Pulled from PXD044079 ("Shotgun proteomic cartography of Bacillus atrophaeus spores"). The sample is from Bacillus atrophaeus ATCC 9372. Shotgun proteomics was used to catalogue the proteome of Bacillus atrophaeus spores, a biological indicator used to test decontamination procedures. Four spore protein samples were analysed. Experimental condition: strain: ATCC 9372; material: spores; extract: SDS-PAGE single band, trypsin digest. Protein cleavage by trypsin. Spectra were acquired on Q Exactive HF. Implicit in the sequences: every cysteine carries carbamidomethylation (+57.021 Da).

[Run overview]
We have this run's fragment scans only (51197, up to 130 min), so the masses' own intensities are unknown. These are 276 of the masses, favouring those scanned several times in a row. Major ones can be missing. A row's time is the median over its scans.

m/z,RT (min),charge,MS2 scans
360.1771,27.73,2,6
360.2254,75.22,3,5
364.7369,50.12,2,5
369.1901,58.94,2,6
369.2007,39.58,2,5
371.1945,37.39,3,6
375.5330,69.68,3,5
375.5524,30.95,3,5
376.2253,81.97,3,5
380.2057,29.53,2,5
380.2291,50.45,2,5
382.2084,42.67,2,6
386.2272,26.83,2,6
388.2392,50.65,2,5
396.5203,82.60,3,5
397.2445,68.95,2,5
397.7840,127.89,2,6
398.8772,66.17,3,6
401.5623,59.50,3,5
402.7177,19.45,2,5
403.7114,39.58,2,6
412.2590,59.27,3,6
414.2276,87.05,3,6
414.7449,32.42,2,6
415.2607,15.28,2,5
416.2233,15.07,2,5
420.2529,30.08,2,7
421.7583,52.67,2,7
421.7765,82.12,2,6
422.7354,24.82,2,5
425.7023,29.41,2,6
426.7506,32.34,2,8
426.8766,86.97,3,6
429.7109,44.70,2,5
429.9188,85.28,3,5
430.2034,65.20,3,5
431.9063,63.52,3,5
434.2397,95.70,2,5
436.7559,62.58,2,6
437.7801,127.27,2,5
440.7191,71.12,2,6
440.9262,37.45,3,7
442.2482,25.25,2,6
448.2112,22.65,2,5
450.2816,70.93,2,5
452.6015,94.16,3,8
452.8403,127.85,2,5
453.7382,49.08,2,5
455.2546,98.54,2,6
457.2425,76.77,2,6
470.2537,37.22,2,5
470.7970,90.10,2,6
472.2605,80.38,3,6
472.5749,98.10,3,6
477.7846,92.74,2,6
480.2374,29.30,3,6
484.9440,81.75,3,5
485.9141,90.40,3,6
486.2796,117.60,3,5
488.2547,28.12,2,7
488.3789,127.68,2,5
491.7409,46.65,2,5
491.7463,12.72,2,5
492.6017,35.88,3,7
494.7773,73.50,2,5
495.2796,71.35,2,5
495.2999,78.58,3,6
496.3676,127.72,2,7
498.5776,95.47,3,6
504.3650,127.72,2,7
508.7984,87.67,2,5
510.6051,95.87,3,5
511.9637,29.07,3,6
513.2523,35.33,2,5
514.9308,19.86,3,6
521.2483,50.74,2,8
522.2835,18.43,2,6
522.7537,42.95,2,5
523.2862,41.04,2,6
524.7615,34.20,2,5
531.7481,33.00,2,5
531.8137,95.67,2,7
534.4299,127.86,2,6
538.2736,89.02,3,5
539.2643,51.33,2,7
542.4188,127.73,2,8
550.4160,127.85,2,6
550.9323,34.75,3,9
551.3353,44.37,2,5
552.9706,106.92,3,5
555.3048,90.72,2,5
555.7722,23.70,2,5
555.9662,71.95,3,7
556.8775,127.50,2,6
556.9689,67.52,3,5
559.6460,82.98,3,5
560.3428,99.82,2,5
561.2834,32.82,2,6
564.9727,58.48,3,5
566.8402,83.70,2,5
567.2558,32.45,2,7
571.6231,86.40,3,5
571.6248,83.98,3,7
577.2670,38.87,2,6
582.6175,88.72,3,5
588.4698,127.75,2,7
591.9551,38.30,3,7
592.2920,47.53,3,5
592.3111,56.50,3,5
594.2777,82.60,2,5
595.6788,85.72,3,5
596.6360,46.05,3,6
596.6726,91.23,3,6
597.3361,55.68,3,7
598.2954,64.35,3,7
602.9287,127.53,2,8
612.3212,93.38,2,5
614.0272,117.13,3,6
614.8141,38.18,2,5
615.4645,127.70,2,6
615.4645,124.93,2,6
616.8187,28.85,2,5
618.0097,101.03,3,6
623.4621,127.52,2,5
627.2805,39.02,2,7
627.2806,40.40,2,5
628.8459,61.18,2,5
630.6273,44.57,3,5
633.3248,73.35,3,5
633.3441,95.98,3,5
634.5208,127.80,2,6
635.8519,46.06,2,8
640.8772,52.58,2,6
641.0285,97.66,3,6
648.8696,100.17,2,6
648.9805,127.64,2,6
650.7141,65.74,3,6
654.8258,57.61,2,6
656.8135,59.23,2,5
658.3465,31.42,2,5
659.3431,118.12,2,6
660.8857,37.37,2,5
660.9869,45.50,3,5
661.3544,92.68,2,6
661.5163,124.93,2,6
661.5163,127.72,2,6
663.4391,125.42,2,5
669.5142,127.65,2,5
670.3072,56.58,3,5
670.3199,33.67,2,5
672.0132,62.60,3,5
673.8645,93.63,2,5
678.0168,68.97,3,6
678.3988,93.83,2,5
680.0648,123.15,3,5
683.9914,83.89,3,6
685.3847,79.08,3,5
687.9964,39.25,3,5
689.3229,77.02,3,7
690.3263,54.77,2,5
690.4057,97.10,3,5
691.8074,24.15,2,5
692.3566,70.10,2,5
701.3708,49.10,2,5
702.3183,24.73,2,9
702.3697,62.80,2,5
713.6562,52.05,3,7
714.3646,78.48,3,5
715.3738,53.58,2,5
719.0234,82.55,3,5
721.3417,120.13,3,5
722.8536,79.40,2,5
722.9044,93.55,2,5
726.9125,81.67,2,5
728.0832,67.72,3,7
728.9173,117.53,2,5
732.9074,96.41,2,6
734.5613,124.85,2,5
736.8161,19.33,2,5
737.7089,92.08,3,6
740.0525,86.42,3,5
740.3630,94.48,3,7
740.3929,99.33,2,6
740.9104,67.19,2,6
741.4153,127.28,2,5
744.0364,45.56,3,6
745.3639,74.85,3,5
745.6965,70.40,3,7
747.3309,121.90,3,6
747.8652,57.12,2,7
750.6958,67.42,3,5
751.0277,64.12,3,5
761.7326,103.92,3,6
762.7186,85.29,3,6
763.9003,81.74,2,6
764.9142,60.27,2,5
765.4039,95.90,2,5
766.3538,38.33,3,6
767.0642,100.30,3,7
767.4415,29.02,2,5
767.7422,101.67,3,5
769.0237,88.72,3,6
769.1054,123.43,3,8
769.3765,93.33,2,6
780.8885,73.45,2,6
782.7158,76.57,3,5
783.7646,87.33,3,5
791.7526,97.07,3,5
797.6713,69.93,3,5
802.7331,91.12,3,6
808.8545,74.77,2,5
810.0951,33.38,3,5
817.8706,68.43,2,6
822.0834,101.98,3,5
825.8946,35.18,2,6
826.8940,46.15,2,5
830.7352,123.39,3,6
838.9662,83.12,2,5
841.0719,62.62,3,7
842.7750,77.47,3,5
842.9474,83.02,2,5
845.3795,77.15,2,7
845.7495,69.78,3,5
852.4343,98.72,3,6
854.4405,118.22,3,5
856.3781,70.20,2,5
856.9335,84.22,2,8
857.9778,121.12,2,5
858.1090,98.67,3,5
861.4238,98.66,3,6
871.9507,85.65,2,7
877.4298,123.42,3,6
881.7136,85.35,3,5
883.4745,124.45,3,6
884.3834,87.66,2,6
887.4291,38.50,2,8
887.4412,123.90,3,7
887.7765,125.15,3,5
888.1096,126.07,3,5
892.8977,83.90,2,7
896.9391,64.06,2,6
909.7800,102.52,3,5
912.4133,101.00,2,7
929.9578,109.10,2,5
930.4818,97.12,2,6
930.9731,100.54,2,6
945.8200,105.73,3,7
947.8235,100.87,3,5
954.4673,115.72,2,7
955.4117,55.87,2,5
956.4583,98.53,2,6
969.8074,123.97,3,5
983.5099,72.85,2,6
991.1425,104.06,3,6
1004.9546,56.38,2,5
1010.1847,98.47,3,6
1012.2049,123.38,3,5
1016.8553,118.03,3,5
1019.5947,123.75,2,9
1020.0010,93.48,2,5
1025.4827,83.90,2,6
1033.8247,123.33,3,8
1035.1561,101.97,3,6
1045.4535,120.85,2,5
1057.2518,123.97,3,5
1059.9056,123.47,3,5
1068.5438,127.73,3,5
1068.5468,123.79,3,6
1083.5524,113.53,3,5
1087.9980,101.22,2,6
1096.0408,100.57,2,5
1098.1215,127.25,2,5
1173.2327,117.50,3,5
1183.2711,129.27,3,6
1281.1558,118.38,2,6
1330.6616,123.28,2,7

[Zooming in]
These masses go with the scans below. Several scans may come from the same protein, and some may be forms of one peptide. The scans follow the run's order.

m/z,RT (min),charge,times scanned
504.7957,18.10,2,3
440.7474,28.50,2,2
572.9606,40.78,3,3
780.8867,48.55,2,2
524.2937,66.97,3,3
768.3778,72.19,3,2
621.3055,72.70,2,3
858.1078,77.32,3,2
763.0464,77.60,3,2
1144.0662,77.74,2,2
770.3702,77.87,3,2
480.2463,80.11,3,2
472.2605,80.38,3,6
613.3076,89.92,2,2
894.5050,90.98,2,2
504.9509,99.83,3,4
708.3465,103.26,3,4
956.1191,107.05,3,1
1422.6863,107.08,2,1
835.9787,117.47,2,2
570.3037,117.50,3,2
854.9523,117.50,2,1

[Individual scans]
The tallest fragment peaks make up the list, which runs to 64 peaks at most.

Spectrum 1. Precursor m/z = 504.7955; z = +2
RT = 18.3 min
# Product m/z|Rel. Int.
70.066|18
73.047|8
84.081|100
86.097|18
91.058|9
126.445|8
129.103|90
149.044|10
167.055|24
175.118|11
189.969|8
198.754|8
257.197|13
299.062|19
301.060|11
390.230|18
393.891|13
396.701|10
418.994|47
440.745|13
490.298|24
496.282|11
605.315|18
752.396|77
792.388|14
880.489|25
Fragment assignments: [(84.081, "imm. K-NH3"), (86.097, "imm. L/I"), (175.118, "y1"), (257.197, "b2"), (440.745, "y7++"), (490.298, "y4"), (496.282, "precursor-NH3++"), (605.315, "y5"), (752.396, "y6"), (880.489, "y7")]
Candidate sequences:
1) KKFDTLTR, probability 0.99
Source protein: DEAD-box ATP-dependent RNA helicase CshA (cshA, A0ABM5M4I0)

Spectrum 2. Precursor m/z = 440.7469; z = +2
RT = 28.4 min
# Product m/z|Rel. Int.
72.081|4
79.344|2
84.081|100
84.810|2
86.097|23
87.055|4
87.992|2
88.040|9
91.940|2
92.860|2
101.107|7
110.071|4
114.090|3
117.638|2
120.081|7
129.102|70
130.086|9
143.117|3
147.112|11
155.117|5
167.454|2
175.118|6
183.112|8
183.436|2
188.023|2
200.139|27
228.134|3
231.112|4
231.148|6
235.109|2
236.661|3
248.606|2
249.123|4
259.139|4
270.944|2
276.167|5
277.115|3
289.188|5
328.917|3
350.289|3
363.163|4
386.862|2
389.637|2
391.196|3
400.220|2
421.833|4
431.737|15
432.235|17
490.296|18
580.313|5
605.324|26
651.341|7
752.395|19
Against scan 1, this peptide measures about 128.10 Da lighter. The peaks in common include that scan's y1, y4 and y6.
Fragment assignments: [(84.081, "imm. K-NH3"), (86.097, "imm. L/I"), (88.040, "imm. D"), (101.107, "a1"), (120.081, "imm. F"), (175.118, "y1"), (259.139, "b2-NH3"), (276.167, "b2"), (391.196, "b3"), (431.737, "precursor-H2O++"), (432.235, "precursor-NH3++"), (490.296, "y4"), (605.324, "b5"), (752.395, "y6")]
Candidate sequences:
1) KFDTLTR, probability 0.99
Source protein: DEAD-box ATP-dependent RNA helicase CshA (cshA, A0ABM5M4I0)

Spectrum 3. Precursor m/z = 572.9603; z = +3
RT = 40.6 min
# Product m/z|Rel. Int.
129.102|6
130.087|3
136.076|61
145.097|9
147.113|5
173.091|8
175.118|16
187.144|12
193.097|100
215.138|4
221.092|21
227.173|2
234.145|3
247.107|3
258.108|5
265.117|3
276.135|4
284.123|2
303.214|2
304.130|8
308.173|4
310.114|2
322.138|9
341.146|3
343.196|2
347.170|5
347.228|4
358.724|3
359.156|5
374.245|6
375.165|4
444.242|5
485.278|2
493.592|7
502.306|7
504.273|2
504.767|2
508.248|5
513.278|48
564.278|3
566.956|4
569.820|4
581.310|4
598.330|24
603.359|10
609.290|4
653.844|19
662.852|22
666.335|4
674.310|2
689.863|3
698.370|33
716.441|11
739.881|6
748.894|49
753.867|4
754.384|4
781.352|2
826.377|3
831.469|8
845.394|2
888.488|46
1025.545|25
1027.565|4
Fragment assignments: [(136.076, "imm. Y"), (145.097, "int TA-CO"), (173.091, "int TA"), (175.118, "y1"), (187.144, "int LT-CO"), (193.097, "a2"), (215.138, "int LT"), (221.092, "b2"), (247.107, "int YT-H2O"), (258.108, "int AEG"), (265.117, "int YT"), (303.214, "y2"), (304.130, "b3-H2O"), (308.173, "int GIH"), (310.114, "int HGD"), (322.138, "b3"), (343.196, "int LTQ"), (358.724, "y6++"), (359.156, "int TAEG"), (375.165, "b4-H2O"), (485.278, "y4-NH3"), (502.306, "y4"), (504.273, "y9-H2O++"), (504.767, "y9-NH3++"), (513.278, "y9++"), (566.956, "precursor-H2O+++"), (569.820, "y10++"), (598.330, "y11++"), (603.359, "y5"), (653.844, "y12-H2O++"), (662.852, "y12++"), (674.310, "b7-H2O"), (689.863, "y13-NH3++"), (698.370, "y13++"), (716.441, "y6"), (739.881, "y14-H2O++"), (748.894, "y14++"), (831.469, "y7"), (888.488, "y8"), (1025.545, "y9")]
Candidate sequences:
1) GYTAEGIHGDLTQAKR, probability 0.99
Source protein: DEAD-box ATP-dependent RNA helicase CshA (cshA, A0ABM5M4I0)

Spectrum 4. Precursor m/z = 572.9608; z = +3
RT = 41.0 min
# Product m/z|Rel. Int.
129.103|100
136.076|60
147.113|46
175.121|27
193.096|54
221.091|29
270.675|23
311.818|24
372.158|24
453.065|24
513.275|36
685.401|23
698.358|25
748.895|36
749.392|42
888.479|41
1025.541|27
The same precursor as scan 3 and at about the same time. Shared peaks include that scan's b2, y1, y8, y9, y9++, y13++ and y14++.
Fragment assignments: [(136.076, "imm. Y"), (175.121, "y1"), (193.096, "a2"), (221.091, "b2"), (513.275, "y9++"), (698.358, "y13++"), (748.895, "y14++"), (749.392, "y14++ M+1"), (888.479, "y8"), (1025.541, "y9")]
Candidate sequences:
1) GYTAEGIHGDLTQAKR, probability 0.90
Source protein: DEAD-box ATP-dependent RNA helicase CshA (cshA, A0ABM5M4I0)

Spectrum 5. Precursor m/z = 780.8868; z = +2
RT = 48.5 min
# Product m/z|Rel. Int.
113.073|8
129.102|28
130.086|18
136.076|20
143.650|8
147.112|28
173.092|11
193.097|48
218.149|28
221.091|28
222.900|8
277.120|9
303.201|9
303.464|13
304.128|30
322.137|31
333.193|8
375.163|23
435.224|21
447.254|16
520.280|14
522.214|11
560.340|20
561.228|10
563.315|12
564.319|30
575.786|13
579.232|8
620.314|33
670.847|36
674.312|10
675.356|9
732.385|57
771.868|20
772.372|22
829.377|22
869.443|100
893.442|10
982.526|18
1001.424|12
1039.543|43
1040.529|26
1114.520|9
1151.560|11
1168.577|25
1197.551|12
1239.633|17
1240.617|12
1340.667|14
Against scan 3, the neutral mass is about 156.10 Da lighter. The peaks in common include that scan's b2 and b3. Shifted by that mass: scan 3's y2 to 147.112 (y1 here), y5 to 447.254 (y4 here), y6 to 560.340 (y5 here), y7 to 675.356 (y6 here), y8 to 732.385 (y7 here).
Fragment assignments: [(129.102, "y1-H2O"), (130.086, "y1-NH3"), (136.076, "imm. Y"), (147.112, "y1"), (173.092, "int TA"), (193.097, "a2"), (218.149, "y2"), (221.091, "b2"), (304.128, "b3-H2O"), (322.137, "b3"), (375.163, "b4-H2O"), (435.224, "y8++"), (447.254, "y4"), (520.280, "y10++"), (522.214, "b5"), (560.340, "y5"), (561.228, "b6-H2O"), (575.786, "y11-H2O++"), (579.232, "b6"), (620.314, "y12++"), (670.847, "y13++"), (674.312, "b7-H2O"), (675.356, "y6"), (732.385, "y7"), (771.868, "precursor-H2O++"), (772.372, "precursor-NH3++"), (829.377, "b8"), (869.443, "y8"), (982.526, "y9"), (1001.424, "b10"), (1039.543, "y10"), (1114.520, "b11"), (1151.560, "y11-NH3"), (1168.577, "y11"), (1197.551, "b12-H2O"), (1239.633, "y12"), (1340.667, "y13")]
Candidate sequences:
1) GYTAEGIHGDLTQAK, probability 0.99
Source protein: DEAD-box ATP-dependent RNA helicase CshA (cshA, A0ABM5M4I0)

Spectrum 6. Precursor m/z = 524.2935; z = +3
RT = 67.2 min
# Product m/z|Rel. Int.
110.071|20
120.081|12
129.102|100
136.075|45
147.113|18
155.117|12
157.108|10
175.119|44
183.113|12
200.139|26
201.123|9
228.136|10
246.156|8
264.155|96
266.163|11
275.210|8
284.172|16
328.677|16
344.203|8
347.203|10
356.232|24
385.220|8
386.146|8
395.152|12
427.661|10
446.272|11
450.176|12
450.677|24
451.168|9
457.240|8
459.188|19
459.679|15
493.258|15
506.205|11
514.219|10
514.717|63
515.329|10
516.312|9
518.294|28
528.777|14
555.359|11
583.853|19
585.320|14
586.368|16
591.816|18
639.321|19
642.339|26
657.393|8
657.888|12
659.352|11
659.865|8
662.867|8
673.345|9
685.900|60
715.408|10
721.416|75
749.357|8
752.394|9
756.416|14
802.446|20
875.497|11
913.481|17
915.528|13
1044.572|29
Fragment assignments: [(157.108, "b2++"), (175.119, "y1"), (264.155, "b4++"), (328.677, "b5++"), (385.220, "b6++"), (493.258, "b8++"), (515.329, "y4"), (518.294, "precursor-H2O+++"), (528.777, "b9++"), (585.320, "b10++"), (586.368, "y5"), (639.321, "b5-NH3"), (642.339, "b11++"), (715.408, "y6"), (802.446, "y7"), (915.528, "y8"), (1044.572, "y9")]
Candidate sequences:
1) RRVDELSEALNLR, probability 0.99
Source protein: DEAD-box ATP-dependent RNA helicase CshA (cshA, A0ABM5M4I0)

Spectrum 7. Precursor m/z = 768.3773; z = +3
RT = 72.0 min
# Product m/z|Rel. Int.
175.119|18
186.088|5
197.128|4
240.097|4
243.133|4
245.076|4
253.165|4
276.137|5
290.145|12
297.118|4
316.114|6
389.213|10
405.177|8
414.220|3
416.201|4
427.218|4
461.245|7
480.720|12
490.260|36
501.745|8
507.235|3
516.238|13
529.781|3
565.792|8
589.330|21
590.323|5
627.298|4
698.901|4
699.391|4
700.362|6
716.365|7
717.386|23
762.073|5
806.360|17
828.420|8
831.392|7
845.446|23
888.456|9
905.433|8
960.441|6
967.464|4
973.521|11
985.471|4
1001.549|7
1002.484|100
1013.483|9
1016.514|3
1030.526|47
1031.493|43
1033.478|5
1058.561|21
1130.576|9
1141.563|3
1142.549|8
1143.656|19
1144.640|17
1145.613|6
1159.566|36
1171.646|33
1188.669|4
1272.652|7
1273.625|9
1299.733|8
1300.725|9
Fragment assignments: [(175.119, "y1"), (186.088, "int GQ"), (243.133, "int IE"), (245.076, "int DE"), (276.137, "b2"), (290.145, "y2"), (316.114, "int DEA"), (389.213, "y3"), (405.177, "b3"), (414.220, "y7-H2O++"), (416.201, "b7++"), (427.218, "int PTLD"), (480.720, "b8++"), (490.260, "y4"), (507.235, "b9-H2O++"), (516.238, "b9++"), (589.330, "y5"), (627.298, "int PTLDEA"), (700.362, "y6-NH3"), (716.365, "b6"), (717.386, "y6"), (828.420, "y7-NH3"), (831.392, "b7"), (845.446, "y7"), (960.441, "b8"), (1030.526, "y9"), (1141.563, "y10-H2O"), (1142.549, "y10-NH3"), (1159.566, "y10"), (1272.652, "y11")]
Candidate sequences:
1) M[Oxidation]KEPTLDEAIEGQQQVTVDR, probability 0.99
Source protein: DEAD-box ATP-dependent RNA helicase CshA (cshA, A0ABM5M4I0)
Likely co-fragmented peptide: IRFPETSGIGIKPVSEEGTQR [z=3] - y4 461.245, y7 806.360, b8 888.456, y8 905.433, y9 1002.484, b10 1058.561, y10 1130.576, b11 1171.646, b12 1299.733

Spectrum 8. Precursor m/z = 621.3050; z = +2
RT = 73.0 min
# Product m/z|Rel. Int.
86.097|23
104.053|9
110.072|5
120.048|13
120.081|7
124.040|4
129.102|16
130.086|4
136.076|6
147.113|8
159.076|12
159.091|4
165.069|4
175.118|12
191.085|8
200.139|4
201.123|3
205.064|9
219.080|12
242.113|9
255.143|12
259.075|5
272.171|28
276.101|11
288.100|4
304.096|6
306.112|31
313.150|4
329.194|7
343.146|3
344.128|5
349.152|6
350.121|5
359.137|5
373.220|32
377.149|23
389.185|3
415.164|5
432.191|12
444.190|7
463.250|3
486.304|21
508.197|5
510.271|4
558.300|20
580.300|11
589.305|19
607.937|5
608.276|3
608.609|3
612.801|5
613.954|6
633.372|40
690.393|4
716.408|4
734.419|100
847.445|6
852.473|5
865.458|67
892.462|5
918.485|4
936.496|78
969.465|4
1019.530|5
Fragment assignments: [(86.097, "imm. L/I"), (104.053, "imm. M"), (120.081, "imm. F"), (159.076, "b2"), (175.118, "y1"), (191.085, "int M[Oxidation]A-CO"), (205.064, "int GM[Oxidation]"), (219.080, "int M[Oxidation]A"), (242.113, "b3-CH4SO"), (255.143, "y2-NH3"), (272.171, "y2"), (276.101, "int GM[Oxidation]A"), (288.100, "b3-H2O"), (306.112, "b3"), (313.150, "b4-CH4SO"), (349.152, "a4"), (350.121, "int M[Oxidation]AM"), (359.137, "b4-H2O"), (373.220, "y3"), (377.149, "b4"), (444.190, "b5-CH4SO"), (486.304, "y4"), (589.305, "precursor-CH4SO++"), (633.372, "y5"), (716.408, "y6-H2O"), (734.419, "y6"), (847.445, "y7-H2O"), (865.458, "y7"), (918.485, "y8-H2O"), (936.496, "y8"), (1019.530, "y9-CH4SO")]
Candidate sequences:
1) TGM[Oxidation]AMTFITPR, probability 0.99
Source protein: DEAD-box ATP-dependent RNA helicase CshA (cshA, A0ABM5M4I0)

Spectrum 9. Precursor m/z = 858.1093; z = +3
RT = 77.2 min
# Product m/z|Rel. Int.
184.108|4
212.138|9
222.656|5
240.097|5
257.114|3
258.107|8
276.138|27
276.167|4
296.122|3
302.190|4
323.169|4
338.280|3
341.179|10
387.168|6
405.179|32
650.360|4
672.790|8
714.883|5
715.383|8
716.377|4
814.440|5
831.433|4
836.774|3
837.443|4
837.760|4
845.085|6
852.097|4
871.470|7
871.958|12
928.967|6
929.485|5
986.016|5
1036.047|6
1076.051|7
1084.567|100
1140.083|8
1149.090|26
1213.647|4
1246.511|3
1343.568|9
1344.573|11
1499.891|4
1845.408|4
Fragment assignments: [(212.138, "b2-CH4SO"), (222.656, "y3++"), (276.138, "b2"), (341.179, "b3-CH4SO"), (387.168, "b3-H2O"), (405.179, "b3"), (650.360, "y11++"), (714.883, "y12++"), (836.774, "precursor-CH4SO+++"), (852.097, "precursor-H2O+++"), (871.470, "y15++"), (928.967, "y16++"), (1036.047, "y18++"), (1076.051, "y19-NH3++"), (1084.567, "y19++"), (1140.083, "y20-H2O++"), (1149.090, "y20++")]
Candidate sequences:
1) M[Oxidation]KEPTLDEAIEGQQQVTVDRLR, probability 0.90
Source protein: DEAD-box ATP-dependent RNA helicase CshA (cshA, A0ABM5M4I0)

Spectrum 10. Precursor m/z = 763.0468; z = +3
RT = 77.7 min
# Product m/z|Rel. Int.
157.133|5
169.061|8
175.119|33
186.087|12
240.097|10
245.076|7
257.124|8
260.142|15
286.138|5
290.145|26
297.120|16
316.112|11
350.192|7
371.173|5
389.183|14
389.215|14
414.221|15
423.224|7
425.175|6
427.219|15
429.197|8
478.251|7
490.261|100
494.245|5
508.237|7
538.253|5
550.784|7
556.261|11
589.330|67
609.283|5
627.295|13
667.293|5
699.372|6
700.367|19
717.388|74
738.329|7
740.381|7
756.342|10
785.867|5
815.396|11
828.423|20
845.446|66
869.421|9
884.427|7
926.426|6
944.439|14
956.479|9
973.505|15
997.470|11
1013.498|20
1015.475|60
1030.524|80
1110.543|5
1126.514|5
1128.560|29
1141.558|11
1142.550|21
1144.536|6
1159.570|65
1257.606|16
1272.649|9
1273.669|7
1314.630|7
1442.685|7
Relative to scan 7, this peptide measures about 15.99 Da lighter. Shared peaks include scan 7's y3, y4, y5, y6, y7, y9, y10 and y11. Shifted by that mass: scan 7's b2 to 260.142, b3 to 389.183, b6 to 700.367, b7 to 815.396, b8 to 944.439.
Fragment assignments: [(175.119, "y1"), (186.087, "int GQ"), (245.076, "int DE"), (257.124, "int QQ"), (260.142, "b2"), (290.145, "y2"), (316.112, "int DEA"), (350.192, "y6-H2O++"), (371.173, "b3-H2O"), (389.183, "b3"), (389.215, "y3"), (414.221, "y7-H2O++"), (423.224, "y7++"), (427.219, "int PTLD"), (429.197, "int LDEA"), (478.251, "y8-H2O++"), (490.261, "y4"), (508.237, "b9++"), (556.261, "int PTLDE"), (589.330, "y5"), (627.295, "int PTLDEA"), (699.372, "y6-H2O"), (700.367, "b6"), (717.388, "y6"), (785.867, "b14++"), (815.396, "b7"), (828.423, "y7-NH3"), (845.446, "y7"), (926.426, "b8-H2O"), (944.439, "b8"), (956.479, "y8-NH3"), (973.505, "y8"), (997.470, "b9-H2O"), (1013.498, "y9-NH3"), (1015.475, "b9"), (1030.524, "y9"), (1110.543, "b10-H2O"), (1128.560, "b10"), (1141.558, "y10-H2O"), (1142.550, "y10-NH3"), (1159.570, "y10"), (1257.606, "b11"), (1272.649, "y11"), (1314.630, "b12"), (1442.685, "b13")]
Candidate sequences:
1) MKEPTLDEAIEGQQQVTVDR, probability 0.99
Source protein: DEAD-box ATP-dependent RNA helicase CshA (cshA, A0ABM5M4I0)

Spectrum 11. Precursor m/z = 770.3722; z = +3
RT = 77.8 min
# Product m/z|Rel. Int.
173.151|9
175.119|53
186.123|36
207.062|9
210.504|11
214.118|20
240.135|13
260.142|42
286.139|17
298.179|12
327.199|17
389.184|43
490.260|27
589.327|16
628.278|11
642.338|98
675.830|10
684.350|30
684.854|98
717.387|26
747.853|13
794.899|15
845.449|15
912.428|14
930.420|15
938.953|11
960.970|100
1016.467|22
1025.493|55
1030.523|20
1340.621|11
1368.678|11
Compared with scan 10, the neutral mass is about 21.98 Da heavier. Recurring here: scan 10's b2, b3, y1, y4, y5, y6, y7 and y9.
Fragment assignments: [(175.119, "y1"), (260.142, "b2"), (389.184, "b3"), (490.260, "y4"), (589.327, "y5"), (717.387, "y6"), (747.853, "y13++"), (845.449, "y7"), (912.428, "y16++"), (1016.467, "y18-H2O++"), (1025.493, "y18++"), (1030.523, "y9")]
Candidate sequences:
1) MKEPTLDEAIEGQQQVTVDR + a sodium ion in place of a proton (+21.982 Da) (site open), probability 0.90
Source protein: DEAD-box ATP-dependent RNA helicase CshA (cshA, A0ABM5M4I0)

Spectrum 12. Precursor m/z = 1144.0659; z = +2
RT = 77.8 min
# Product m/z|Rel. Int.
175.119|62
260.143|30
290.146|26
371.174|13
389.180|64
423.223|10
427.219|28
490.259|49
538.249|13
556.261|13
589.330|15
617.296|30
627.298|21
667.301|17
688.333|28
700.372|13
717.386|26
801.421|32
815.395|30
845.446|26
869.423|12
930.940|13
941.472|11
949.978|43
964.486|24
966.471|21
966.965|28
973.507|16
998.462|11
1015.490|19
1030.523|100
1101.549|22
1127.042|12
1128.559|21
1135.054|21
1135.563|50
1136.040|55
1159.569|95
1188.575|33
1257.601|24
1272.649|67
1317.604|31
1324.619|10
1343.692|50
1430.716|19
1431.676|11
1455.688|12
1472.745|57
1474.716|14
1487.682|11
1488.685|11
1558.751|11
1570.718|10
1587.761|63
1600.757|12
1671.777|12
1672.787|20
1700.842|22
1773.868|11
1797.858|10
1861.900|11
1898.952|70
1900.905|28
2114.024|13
The same neutral mass as scan 10, in a different charge state and at about the same time. Shared peaks include that scan's y4, y5, y6, y7, y8, y9, y10 and y11.
Fragment assignments: [(175.119, "y1"), (260.143, "b2"), (290.146, "y2"), (371.174, "b3-H2O"), (389.180, "b3"), (427.219, "int PTLD"), (490.259, "y4"), (556.261, "b10-NH3++"), (589.330, "y5"), (627.298, "int PTLDEA"), (700.372, "b6"), (717.386, "y6"), (815.395, "b7"), (845.446, "y7"), (941.472, "y17-NH3++"), (973.507, "y8"), (998.462, "b9-NH3"), (1015.490, "b9"), (1030.523, "y9"), (1128.559, "b10"), (1135.054, "precursor-H2O++"), (1135.563, "precursor-NH3++"), (1159.569, "y10"), (1257.601, "b11"), (1272.649, "y11"), (1343.692, "y12"), (1455.688, "y13-NH3"), (1472.745, "y13"), (1570.718, "b14"), (1587.761, "y14"), (1700.842, "y15"), (1797.858, "b16")]
Candidate sequences:
1) MKEPTLDEAIEGQQQVTVDR, probability 0.99
Source protein: DEAD-box ATP-dependent RNA helicase CshA (cshA, A0ABM5M4I0)
Likely co-fragmented peptide: AGIDASTNQLESHYLAGGNVDR [z=2] - y6 617.296, y7 688.333, y8 801.421, y9 964.486, y10 1101.549, y11 1188.575, b13 1324.619, b14 1487.682, y14 1558.751, b15 1600.757

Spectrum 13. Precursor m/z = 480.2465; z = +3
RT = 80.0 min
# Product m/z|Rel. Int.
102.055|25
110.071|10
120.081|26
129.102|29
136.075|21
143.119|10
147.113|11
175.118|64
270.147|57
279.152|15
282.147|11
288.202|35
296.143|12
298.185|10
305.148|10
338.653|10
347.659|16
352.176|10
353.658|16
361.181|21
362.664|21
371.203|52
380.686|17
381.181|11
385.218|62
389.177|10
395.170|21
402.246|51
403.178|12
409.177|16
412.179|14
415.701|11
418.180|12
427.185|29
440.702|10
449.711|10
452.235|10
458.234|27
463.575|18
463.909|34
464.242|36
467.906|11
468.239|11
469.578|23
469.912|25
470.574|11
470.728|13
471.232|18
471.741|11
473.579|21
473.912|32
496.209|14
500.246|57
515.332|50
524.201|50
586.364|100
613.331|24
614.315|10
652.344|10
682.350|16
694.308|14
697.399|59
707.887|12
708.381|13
Compared with scan 6, the neutral mass is about 132.14 Da lighter. The peaks in common include scan 6's y1, y4 and y5. Moved by the same mass, divided by the ion's charge: that scan's b8++ to 427.185 (b7++ here).
Fragment assignments: [(102.055, "imm. E"), (120.081, "b2-NH3++"), (175.118, "y1"), (288.202, "y2"), (361.181, "y6-H2O++"), (371.203, "b3"), (385.218, "y3-NH3"), (402.246, "y3"), (418.180, "b7-H2O++"), (427.185, "b7++"), (500.246, "b4"), (515.332, "y4"), (586.364, "y5"), (613.331, "b5"), (682.350, "b6-H2O")]
Candidate sequences:
1) RVDELSEALNLR and an aluminium ion in place of three protons (+23.958 Da), position not fixed by the fragments, probability 0.90
Source protein: DEAD-box ATP-dependent RNA helicase CshA (cshA, A0ABM5M4I0)

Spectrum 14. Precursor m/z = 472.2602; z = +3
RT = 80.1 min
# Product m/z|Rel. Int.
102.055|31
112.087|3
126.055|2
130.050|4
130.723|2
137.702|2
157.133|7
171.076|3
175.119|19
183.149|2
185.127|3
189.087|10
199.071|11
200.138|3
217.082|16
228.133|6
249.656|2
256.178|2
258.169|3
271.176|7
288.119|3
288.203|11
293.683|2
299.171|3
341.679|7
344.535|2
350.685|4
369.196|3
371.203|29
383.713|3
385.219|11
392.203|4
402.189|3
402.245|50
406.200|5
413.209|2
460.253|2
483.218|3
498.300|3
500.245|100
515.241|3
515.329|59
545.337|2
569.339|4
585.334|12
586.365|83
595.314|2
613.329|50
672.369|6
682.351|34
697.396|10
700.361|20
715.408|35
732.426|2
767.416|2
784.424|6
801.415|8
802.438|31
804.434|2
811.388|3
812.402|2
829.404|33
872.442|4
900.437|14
Against scan 13, the neutral mass is about 23.96 Da lighter. Shared peaks include that scan's b3, b4, b5, y1, y2, y3, y4 and y5.
Fragment assignments: [(102.055, "imm. E"), (112.087, "imm. R-NH3"), (157.133, "int AL-CO"), (175.119, "y1"), (185.127, "int AL"), (189.087, "int SE-CO"), (199.071, "int SE-H2O"), (200.138, "int LN-CO"), (217.082, "int SE"), (228.133, "int LN"), (249.656, "y4-NH3++"), (256.178, "b2"), (258.169, "y4++"), (271.176, "y2-NH3"), (288.119, "int SEA"), (288.203, "y2"), (293.683, "y5++"), (299.171, "int ALN"), (341.679, "b6-H2O++"), (350.685, "b6++"), (371.203, "b3"), (385.219, "y3-NH3"), (402.245, "y3"), (406.200, "b7-H2O++"), (483.218, "b4-NH3"), (498.300, "y4-NH3"), (500.245, "b4"), (515.329, "y4"), (569.339, "y5-NH3"), (585.334, "a5"), (586.365, "y5"), (595.314, "b5-H2O"), (613.329, "b5"), (672.369, "a6"), (682.351, "b6-H2O"), (697.396, "y6-H2O"), (700.361, "b6"), (715.408, "y6"), (784.424, "y7-H2O"), (802.438, "y7"), (811.388, "b7-H2O"), (829.404, "b7"), (872.442, "a8"), (900.437, "b8")]
Candidate sequences:
1) RVDELSEALNLR, probability 0.99
Source protein: DEAD-box ATP-dependent RNA helicase CshA (cshA, A0ABM5M4I0)

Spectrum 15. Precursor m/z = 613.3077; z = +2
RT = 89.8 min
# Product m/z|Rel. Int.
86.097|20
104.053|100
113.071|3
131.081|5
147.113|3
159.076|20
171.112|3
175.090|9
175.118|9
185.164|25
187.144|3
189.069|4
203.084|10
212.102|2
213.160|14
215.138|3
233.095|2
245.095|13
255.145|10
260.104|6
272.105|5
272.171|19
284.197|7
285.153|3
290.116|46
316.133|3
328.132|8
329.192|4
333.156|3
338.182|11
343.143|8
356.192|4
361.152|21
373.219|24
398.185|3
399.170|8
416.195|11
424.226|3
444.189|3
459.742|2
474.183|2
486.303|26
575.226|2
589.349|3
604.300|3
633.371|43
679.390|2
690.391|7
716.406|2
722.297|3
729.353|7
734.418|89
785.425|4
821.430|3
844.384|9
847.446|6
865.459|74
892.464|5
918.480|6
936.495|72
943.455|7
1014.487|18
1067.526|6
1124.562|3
Relative to scan 8, the neutral mass is about 15.99 Da lighter. Shared peaks include that scan's y1, y2, y3, y4, y5, y6, y7 and y8. Shifted by that mass: scan 8's b3 to 290.116, b4 to 361.152.
Fragment assignments: [(86.097, "imm. L/I"), (104.053, "imm. M"), (131.081, "a2"), (159.076, "b2"), (175.090, "int MA-CO"), (175.118, "y1"), (187.144, "int IT-CO"), (189.069, "int GM"), (203.084, "int MA"), (215.138, "int IT"), (233.095, "int MT"), (255.145, "y2-NH3"), (260.104, "int GMA"), (272.105, "b3-H2O"), (272.171, "y2"), (290.116, "b3"), (333.156, "a4"), (343.143, "b4-H2O"), (356.192, "y3-NH3"), (361.152, "b4"), (373.219, "y3"), (424.226, "y7-H2O++"), (459.742, "y8-H2O++"), (474.183, "b5-H2O"), (486.303, "y4"), (575.226, "b6-H2O"), (604.300, "precursor-H2O++"), (633.371, "y5"), (716.406, "y6-H2O"), (722.297, "b7-H2O"), (734.418, "y6"), (847.446, "y7-H2O"), (865.459, "y7"), (918.480, "y8-H2O"), (936.495, "y8"), (1067.526, "y9"), (1124.562, "y10")]
Candidate sequences:
1) TGMAMTFITPR, probability 0.99
Source protein: DEAD-box ATP-dependent RNA helicase CshA (cshA, A0ABM5M4I0)

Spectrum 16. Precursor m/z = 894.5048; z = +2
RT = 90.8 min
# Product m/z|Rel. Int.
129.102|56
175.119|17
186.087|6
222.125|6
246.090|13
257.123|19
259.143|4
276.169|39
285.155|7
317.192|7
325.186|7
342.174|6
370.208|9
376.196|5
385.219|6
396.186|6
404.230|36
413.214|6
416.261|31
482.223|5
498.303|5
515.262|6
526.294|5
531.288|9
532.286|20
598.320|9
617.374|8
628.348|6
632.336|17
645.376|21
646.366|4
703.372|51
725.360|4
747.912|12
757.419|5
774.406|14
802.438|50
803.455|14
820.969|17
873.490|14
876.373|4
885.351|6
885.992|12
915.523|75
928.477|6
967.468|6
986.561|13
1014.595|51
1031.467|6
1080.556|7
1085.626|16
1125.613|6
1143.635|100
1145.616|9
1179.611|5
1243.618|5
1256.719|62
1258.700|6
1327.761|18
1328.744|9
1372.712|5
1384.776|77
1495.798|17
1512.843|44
Fragment assignments: [(175.119, "y1"), (186.087, "int QG"), (257.123, "int QGA"), (259.143, "b2-NH3"), (276.169, "b2"), (317.192, "y3"), (370.208, "int QGAI"), (385.219, "int KQGA"), (404.230, "b3"), (416.261, "y4"), (515.262, "b5-NH3"), (531.288, "y5"), (532.286, "b5"), (617.374, "a6"), (628.348, "b6-NH3"), (632.336, "y6"), (645.376, "b6"), (703.372, "y7"), (747.912, "y15-H2O++"), (774.406, "b7"), (802.438, "y8"), (820.969, "y16++"), (873.490, "b8"), (885.992, "precursor-NH3++"), (915.523, "y9"), (986.561, "b9"), (1014.595, "y10"), (1085.626, "b10"), (1125.613, "y11-H2O"), (1143.635, "y11"), (1256.719, "y12"), (1327.761, "y13"), (1384.776, "y14"), (1495.798, "y15-NH3"), (1512.843, "y15")]
Candidate sequences:
1) FKQGAIEVLVATDVAAR, probability 0.99
Source protein: DEAD-box ATP-dependent RNA helicase CshA (cshA, A0ABM5M4I0)

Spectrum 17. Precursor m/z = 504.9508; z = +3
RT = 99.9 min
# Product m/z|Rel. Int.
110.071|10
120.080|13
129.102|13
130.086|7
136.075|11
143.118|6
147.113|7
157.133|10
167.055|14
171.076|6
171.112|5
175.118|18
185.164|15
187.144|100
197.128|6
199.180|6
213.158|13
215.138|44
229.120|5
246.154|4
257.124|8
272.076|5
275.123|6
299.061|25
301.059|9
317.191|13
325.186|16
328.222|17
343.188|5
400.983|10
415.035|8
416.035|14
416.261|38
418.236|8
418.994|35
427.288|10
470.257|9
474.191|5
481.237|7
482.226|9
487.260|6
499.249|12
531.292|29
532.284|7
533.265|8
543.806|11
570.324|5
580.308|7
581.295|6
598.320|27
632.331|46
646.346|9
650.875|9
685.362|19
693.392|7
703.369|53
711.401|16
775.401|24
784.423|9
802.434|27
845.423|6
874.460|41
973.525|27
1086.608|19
Against scan 16, this peptide measures about 275.16 Da lighter. Shared peaks include scan 16's y1, y3, y4, y5, y6, y7 and y8. Moved by the same mass: that scan's b5 to 257.124 (b3 here), b7 to 499.249 (b5 here), b8 to 598.320 (b6 here), b9 to 711.401 (b7 here).
Fragment assignments: [(175.118, "y1"), (246.154, "y2"), (257.124, "b3"), (317.191, "y3"), (343.188, "y7-H2O++"), (416.261, "y4"), (481.237, "b5-H2O"), (482.226, "b5-NH3"), (499.249, "b5"), (531.292, "y5"), (570.324, "a6"), (580.308, "b6-H2O"), (581.295, "b6-NH3"), (598.320, "b6"), (632.331, "y6"), (685.362, "y7-H2O"), (693.392, "b7-H2O"), (703.369, "y7"), (711.401, "b7"), (784.423, "y8-H2O"), (802.434, "y8")]
Candidate sequences:
1) QGAIEVLVATDVAAR, probability 0.99
Source protein: DEAD-box ATP-dependent RNA helicase CshA (cshA, A0ABM5M4I0)
Likely co-fragmented peptide: TLTLIVVELDRDK [z=3] - y1 147.113, b2 215.138, y3 418.236, y4 533.265, y5 646.346, y7 874.460, y8 973.525, y9 1086.608

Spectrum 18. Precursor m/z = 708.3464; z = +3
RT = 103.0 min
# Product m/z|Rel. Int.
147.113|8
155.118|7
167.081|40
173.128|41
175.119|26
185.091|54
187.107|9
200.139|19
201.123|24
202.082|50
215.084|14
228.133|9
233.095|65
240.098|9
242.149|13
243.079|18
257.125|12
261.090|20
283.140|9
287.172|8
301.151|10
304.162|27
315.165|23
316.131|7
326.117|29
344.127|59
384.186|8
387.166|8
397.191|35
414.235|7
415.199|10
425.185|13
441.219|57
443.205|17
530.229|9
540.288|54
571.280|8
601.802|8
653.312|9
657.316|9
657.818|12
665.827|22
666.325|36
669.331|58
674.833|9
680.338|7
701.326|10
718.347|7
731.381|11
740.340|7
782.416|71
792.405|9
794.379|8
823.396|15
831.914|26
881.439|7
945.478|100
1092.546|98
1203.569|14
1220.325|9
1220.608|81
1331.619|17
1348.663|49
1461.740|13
Fragment assignments: [(173.128, "int TV-CO"), (175.119, "y1"), (187.107, "int VS"), (200.139, "int NI-CO"), (201.123, "int TV"), (202.082, "int SN"), (228.133, "int NI"), (233.095, "a2"), (242.149, "int IQ"), (243.079, "b2-H2O"), (257.125, "int QQ"), (261.090, "b2"), (283.140, "int VSN-H2O"), (301.151, "int VSN"), (304.162, "y2"), (315.165, "int SNI"), (344.127, "b3-H2O"), (414.235, "int VSNI"), (441.219, "y3"), (530.229, "b5-H2O"), (540.288, "y4"), (601.802, "y9-H2O++"), (665.827, "y10-H2O++"), (666.325, "y10-NH3++"), (669.331, "y5"), (674.833, "y10++"), (731.381, "y11++"), (782.416, "y6"), (823.396, "y13-NH3++"), (831.914, "y13++"), (881.439, "y14++"), (945.478, "y7"), (1092.546, "y8"), (1203.569, "y9-NH3"), (1220.608, "y9"), (1348.663, "y10"), (1461.740, "y11")]
Candidate sequences:
1) EMTVSNIQQFYLEVHER, probability 0.99
Source protein: DEAD-box ATP-dependent RNA helicase CshA (cshA, A0ABM5M4I0)

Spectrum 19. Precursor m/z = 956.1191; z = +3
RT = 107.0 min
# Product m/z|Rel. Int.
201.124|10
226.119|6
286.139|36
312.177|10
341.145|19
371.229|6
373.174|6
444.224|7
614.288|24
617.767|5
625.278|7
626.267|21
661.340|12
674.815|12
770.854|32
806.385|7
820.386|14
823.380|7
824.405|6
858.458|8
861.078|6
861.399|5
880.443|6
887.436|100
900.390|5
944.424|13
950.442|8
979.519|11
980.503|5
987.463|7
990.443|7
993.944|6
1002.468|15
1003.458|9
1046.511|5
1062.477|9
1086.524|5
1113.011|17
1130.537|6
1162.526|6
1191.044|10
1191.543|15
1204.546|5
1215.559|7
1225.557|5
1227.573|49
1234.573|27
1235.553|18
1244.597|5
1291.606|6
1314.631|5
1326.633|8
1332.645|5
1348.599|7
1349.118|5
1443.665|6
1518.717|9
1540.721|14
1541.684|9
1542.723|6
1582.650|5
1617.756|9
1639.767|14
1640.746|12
Fragment assignments: [(201.124, "int IS"), (226.119, "int PQ"), (286.139, "b3"), (312.177, "y2"), (341.145, "int PQD"), (373.174, "int DISG"), (444.224, "y7++"), (614.288, "y10++"), (661.340, "y5"), (770.854, "b14++"), (820.386, "b15++"), (861.078, "y22+++"), (880.443, "b9"), (887.436, "y7"), (944.424, "y15++"), (950.442, "precursor-NH3+++"), (979.519, "b10"), (990.443, "b18++"), (993.944, "y16++"), (1002.468, "y8"), (1062.477, "y17++"), (1113.011, "y18++"), (1130.537, "y9"), (1162.526, "y19++"), (1191.044, "y20++"), (1191.543, "y20++ M+1"), (1225.557, "y21-H2O++"), (1227.573, "y10"), (1234.573, "y21++"), (1326.633, "y11"), (1348.599, "y23++"), (1540.721, "b14"), (1639.767, "b15")]
Candidate sequences:
1) GLDISGVTHVYNFDVPQDPESYVHR with a sodium ion in place of a proton (+21.982 Da) (unlocalised), probability 0.90
Source protein: DEAD-box ATP-dependent RNA helicase CshA (cshA, A0ABM5M4I0)

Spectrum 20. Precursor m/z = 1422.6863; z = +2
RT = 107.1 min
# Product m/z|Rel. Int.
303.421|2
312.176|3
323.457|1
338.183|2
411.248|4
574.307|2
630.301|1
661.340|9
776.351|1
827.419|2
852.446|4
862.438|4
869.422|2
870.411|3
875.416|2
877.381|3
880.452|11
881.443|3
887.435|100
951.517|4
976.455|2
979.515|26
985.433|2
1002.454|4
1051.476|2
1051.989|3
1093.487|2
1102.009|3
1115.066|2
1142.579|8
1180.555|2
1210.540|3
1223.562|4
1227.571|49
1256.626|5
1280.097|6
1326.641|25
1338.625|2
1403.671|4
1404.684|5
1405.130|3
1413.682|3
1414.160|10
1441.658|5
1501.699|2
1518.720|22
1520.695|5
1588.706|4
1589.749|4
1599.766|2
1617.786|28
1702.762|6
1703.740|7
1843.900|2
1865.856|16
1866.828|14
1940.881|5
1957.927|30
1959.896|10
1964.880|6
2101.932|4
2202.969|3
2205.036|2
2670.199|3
Compared with scan 19, the neutral mass is about 21.98 Da lighter. Recurring here: scan 19's b9, b10, y2, y5, y7, y8, y10 and y11. Shifted by that mass, divided by the ion's charge: that scan's b14 to 1518.720, b15 to 1617.786, y17++ to 1051.476, y18++ to 1102.009, y21++ to 1223.562.
Fragment assignments: [(312.176, "y2"), (338.183, "int VTH"), (411.248, "y3"), (574.307, "y4"), (661.340, "y5"), (862.438, "b9-H2O"), (869.422, "y7-H2O"), (870.411, "y7-NH3"), (880.452, "b9"), (887.435, "y7"), (951.517, "a10"), (979.515, "b10"), (985.433, "y8-NH3"), (1002.454, "y8"), (1051.476, "y17++"), (1093.487, "y18-NH3++"), (1102.009, "y18++"), (1142.579, "b11"), (1210.540, "y10-NH3"), (1223.562, "y21++"), (1227.571, "y10"), (1256.626, "b12"), (1280.097, "y22++"), (1326.641, "y11"), (1403.671, "b13"), (1404.684, "b13 M+1"), (1413.682, "precursor-H2O++"), (1414.160, "precursor-NH3++"), (1441.658, "y12"), (1501.699, "b14-NH3"), (1518.720, "b14"), (1599.766, "b15-H2O"), (1617.786, "b15"), (1702.762, "y14"), (1865.856, "y15"), (1940.881, "b18-NH3"), (1957.927, "b18"), (1964.880, "y16"), (2101.932, "y17"), (2670.199, "b24")]
Candidate sequences:
1) GLDISGVTHVYNFDVPQDPESYVHR, probability 0.99
Source protein: DEAD-box ATP-dependent RNA helicase CshA (cshA, A0ABM5M4I0)

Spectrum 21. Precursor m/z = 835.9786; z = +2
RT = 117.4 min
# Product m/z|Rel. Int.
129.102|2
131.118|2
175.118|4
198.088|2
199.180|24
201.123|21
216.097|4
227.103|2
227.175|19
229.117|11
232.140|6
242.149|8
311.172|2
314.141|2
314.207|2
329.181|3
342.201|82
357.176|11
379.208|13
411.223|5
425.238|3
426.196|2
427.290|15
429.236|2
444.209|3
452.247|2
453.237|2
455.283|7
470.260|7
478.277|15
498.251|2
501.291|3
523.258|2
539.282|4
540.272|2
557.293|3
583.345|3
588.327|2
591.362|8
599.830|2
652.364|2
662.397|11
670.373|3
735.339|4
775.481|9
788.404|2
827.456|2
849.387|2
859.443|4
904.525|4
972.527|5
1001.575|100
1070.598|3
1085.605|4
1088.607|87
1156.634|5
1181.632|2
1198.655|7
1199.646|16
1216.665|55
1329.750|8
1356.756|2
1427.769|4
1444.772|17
Fragment assignments: [(175.118, "y1"), (198.088, "int QS-H2O"), (199.180, "a2"), (201.123, "int LD-CO"), (216.097, "int QS"), (227.103, "int PE"), (227.175, "b2"), (229.117, "int LD"), (232.140, "y2"), (242.149, "int IQ"), (311.172, "int IQS-H2O"), (314.207, "a3"), (329.181, "int IQS"), (342.201, "b3"), (357.176, "int DIQ"), (379.208, "y3"), (411.223, "int PELA"), (427.290, "a4"), (444.209, "int DIQS"), (455.283, "b4"), (470.260, "int LDIQ"), (478.277, "y4"), (501.291, "y9++"), (583.345, "b5"), (591.362, "y5"), (599.830, "y11-H2O++"), (652.364, "b6-H2O"), (662.397, "y6"), (670.373, "b6"), (775.481, "y7"), (827.456, "precursor-NH3++"), (904.525, "y8"), (1001.575, "y9"), (1070.598, "y10-H2O"), (1088.607, "y10"), (1198.655, "y11-H2O"), (1199.646, "y11-NH3"), (1216.665, "y11"), (1329.750, "y12"), (1444.772, "y13")]
Candidate sequences:
1) LLDIQSPELAIVFGR, probability 0.99
Source protein: DEAD-box ATP-dependent RNA helicase CshA (cshA, A0ABM5M4I0)

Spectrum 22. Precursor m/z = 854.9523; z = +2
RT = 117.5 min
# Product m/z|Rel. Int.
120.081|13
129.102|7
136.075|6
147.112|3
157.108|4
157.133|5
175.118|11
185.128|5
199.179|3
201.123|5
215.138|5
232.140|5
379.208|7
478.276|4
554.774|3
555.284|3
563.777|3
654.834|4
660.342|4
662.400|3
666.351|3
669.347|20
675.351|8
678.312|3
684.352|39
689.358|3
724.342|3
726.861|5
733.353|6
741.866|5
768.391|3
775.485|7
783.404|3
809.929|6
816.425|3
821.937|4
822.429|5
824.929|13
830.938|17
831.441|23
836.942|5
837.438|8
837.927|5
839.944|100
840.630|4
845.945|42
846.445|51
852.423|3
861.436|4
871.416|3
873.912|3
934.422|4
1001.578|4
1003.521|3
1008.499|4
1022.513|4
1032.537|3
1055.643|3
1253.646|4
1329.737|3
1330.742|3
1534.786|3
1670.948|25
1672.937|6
Against scan 21, the neutral mass is about 37.95 Da heavier. Recurring here: that scan's y1, y2, y3, y4, y6, y7, y9 and y12.
Fragment assignments: [(120.081, "imm. F"), (157.108, "y1-H2O"), (175.118, "y1"), (199.179, "a2"), (232.140, "y2"), (379.208, "y3"), (478.276, "y4"), (662.400, "y6"), (733.353, "y13-NH3++"), (741.866, "y13++"), (775.485, "y7"), (845.945, "precursor-H2O++"), (846.445, "precursor-NH3++"), (934.422, "b8"), (1001.578, "y9"), (1329.737, "y12"), (1330.742, "y12 M+1"), (1534.786, "b14")]
Candidate sequences:
1) LLDIQSPELAIVFGR and a calcium ion in place of two protons (+37.947 Da), position not fixed by the fragments, probability 0.70
Source protein: DEAD-box ATP-dependent RNA helicase CshA (cshA, A0ABM5M4I0), if the peptide is right

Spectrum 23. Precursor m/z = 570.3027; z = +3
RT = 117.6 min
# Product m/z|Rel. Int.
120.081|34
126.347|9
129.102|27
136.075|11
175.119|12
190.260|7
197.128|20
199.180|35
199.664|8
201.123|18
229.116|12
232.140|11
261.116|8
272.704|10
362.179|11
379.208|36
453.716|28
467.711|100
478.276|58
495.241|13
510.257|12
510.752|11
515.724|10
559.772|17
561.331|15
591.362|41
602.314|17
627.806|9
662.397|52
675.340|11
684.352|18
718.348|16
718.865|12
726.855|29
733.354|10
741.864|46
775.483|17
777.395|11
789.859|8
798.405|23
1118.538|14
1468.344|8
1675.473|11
Relative to scan 21, this peptide measures about 37.94 Da heavier. Recurring here: that scan's y1, y2, y3, y4, y5, y6 and y7.
Fragment assignments: [(120.081, "imm. F"), (175.119, "y1"), (199.180, "a2"), (201.123, "int LD-CO"), (229.116, "int LD"), (232.140, "y2"), (362.179, "y3-NH3"), (379.208, "y3"), (478.276, "y4"), (591.362, "y5"), (627.806, "y11++"), (662.397, "y6"), (675.340, "y12-H2O++"), (684.352, "y12++"), (733.354, "y13-NH3++"), (741.864, "y13++"), (775.483, "y7"), (798.405, "y14++"), (1118.538, "b10")]
Candidate sequences:
1) LLDIQSPELAIVFGR, carrying a calcium ion in place of two protons (+37.947 Da) at an undetermined site, probability 0.90
Source protein: DEAD-box ATP-dependent RNA helicase CshA (cshA, A0ABM5M4I0)

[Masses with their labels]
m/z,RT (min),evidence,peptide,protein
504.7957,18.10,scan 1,KKFDTLTR,cshA
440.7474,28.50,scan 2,KFDTLTR,cshA
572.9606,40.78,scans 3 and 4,GYTAEGIHGDLTQAKR,cshA
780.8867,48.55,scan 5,GYTAEGIHGDLTQAK,cshA
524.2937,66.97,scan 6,RRVDELSEALNLR,cshA
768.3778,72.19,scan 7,M[Oxidation]KEPTLDEAIEGQQQVTVDR,cshA
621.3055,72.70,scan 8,TGM[Oxidation]AMTFITPR,cshA
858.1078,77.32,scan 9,M[Oxidation]KEPTLDEAIEGQQQVTVDRLR,cshA
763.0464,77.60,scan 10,MKEPTLDEAIEGQQQVTVDR,cshA
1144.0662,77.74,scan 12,MKEPTLDEAIEGQQQVTVDR,cshA
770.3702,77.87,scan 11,MKEPTLDEAIEGQQQVTVDR + a sodium ion in place of a proton (+21.982 Da) (site open),cshA
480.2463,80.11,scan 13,"RVDELSEALNLR and an aluminium ion in place of three protons (+23.958 Da), position not fixed by the fragments",cshA
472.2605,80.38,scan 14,RVDELSEALNLR,cshA
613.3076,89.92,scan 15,TGMAMTFITPR,cshA
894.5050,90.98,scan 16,FKQGAIEVLVATDVAAR,cshA
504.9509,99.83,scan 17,QGAIEVLVATDVAAR,cshA
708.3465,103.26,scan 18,EMTVSNIQQFYLEVHER,cshA
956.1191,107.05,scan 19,GLDISGVTHVYNFDVPQDPESYVHR + a sodium ion in place of a proton (+21.982 Da) (site open),cshA
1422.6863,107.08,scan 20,GLDISGVTHVYNFDVPQDPESYVHR,cshA
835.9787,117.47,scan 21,LLDIQSPELAIVFGR,cshA
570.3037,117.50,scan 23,"LLDIQSPELAIVFGR, carrying a calcium ion in place of two protons (+37.947 Da) at an undetermined site",cshA
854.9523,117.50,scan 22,LLDIQSPELAIVFGR + a calcium ion in place of two protons (+37.947 Da) (site open) (uncertain),"cshA, if the peptide is right"

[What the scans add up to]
- Scans 1, 2, 3, 4, 5, 6, 7, 8, 9, 10, 11, 12, 13, 14, 15, 16, 17, 18, 19, 20, 21 and 23: 14 peptides of DEAD-box ATP-dependent RNA helicase CshA (cshA, A0ABM5M4I0). These scans cover residues 210-249, 252-280, 287-328, 338-348 and 367-388 of its 497 residues. Scan 22 may belong here too.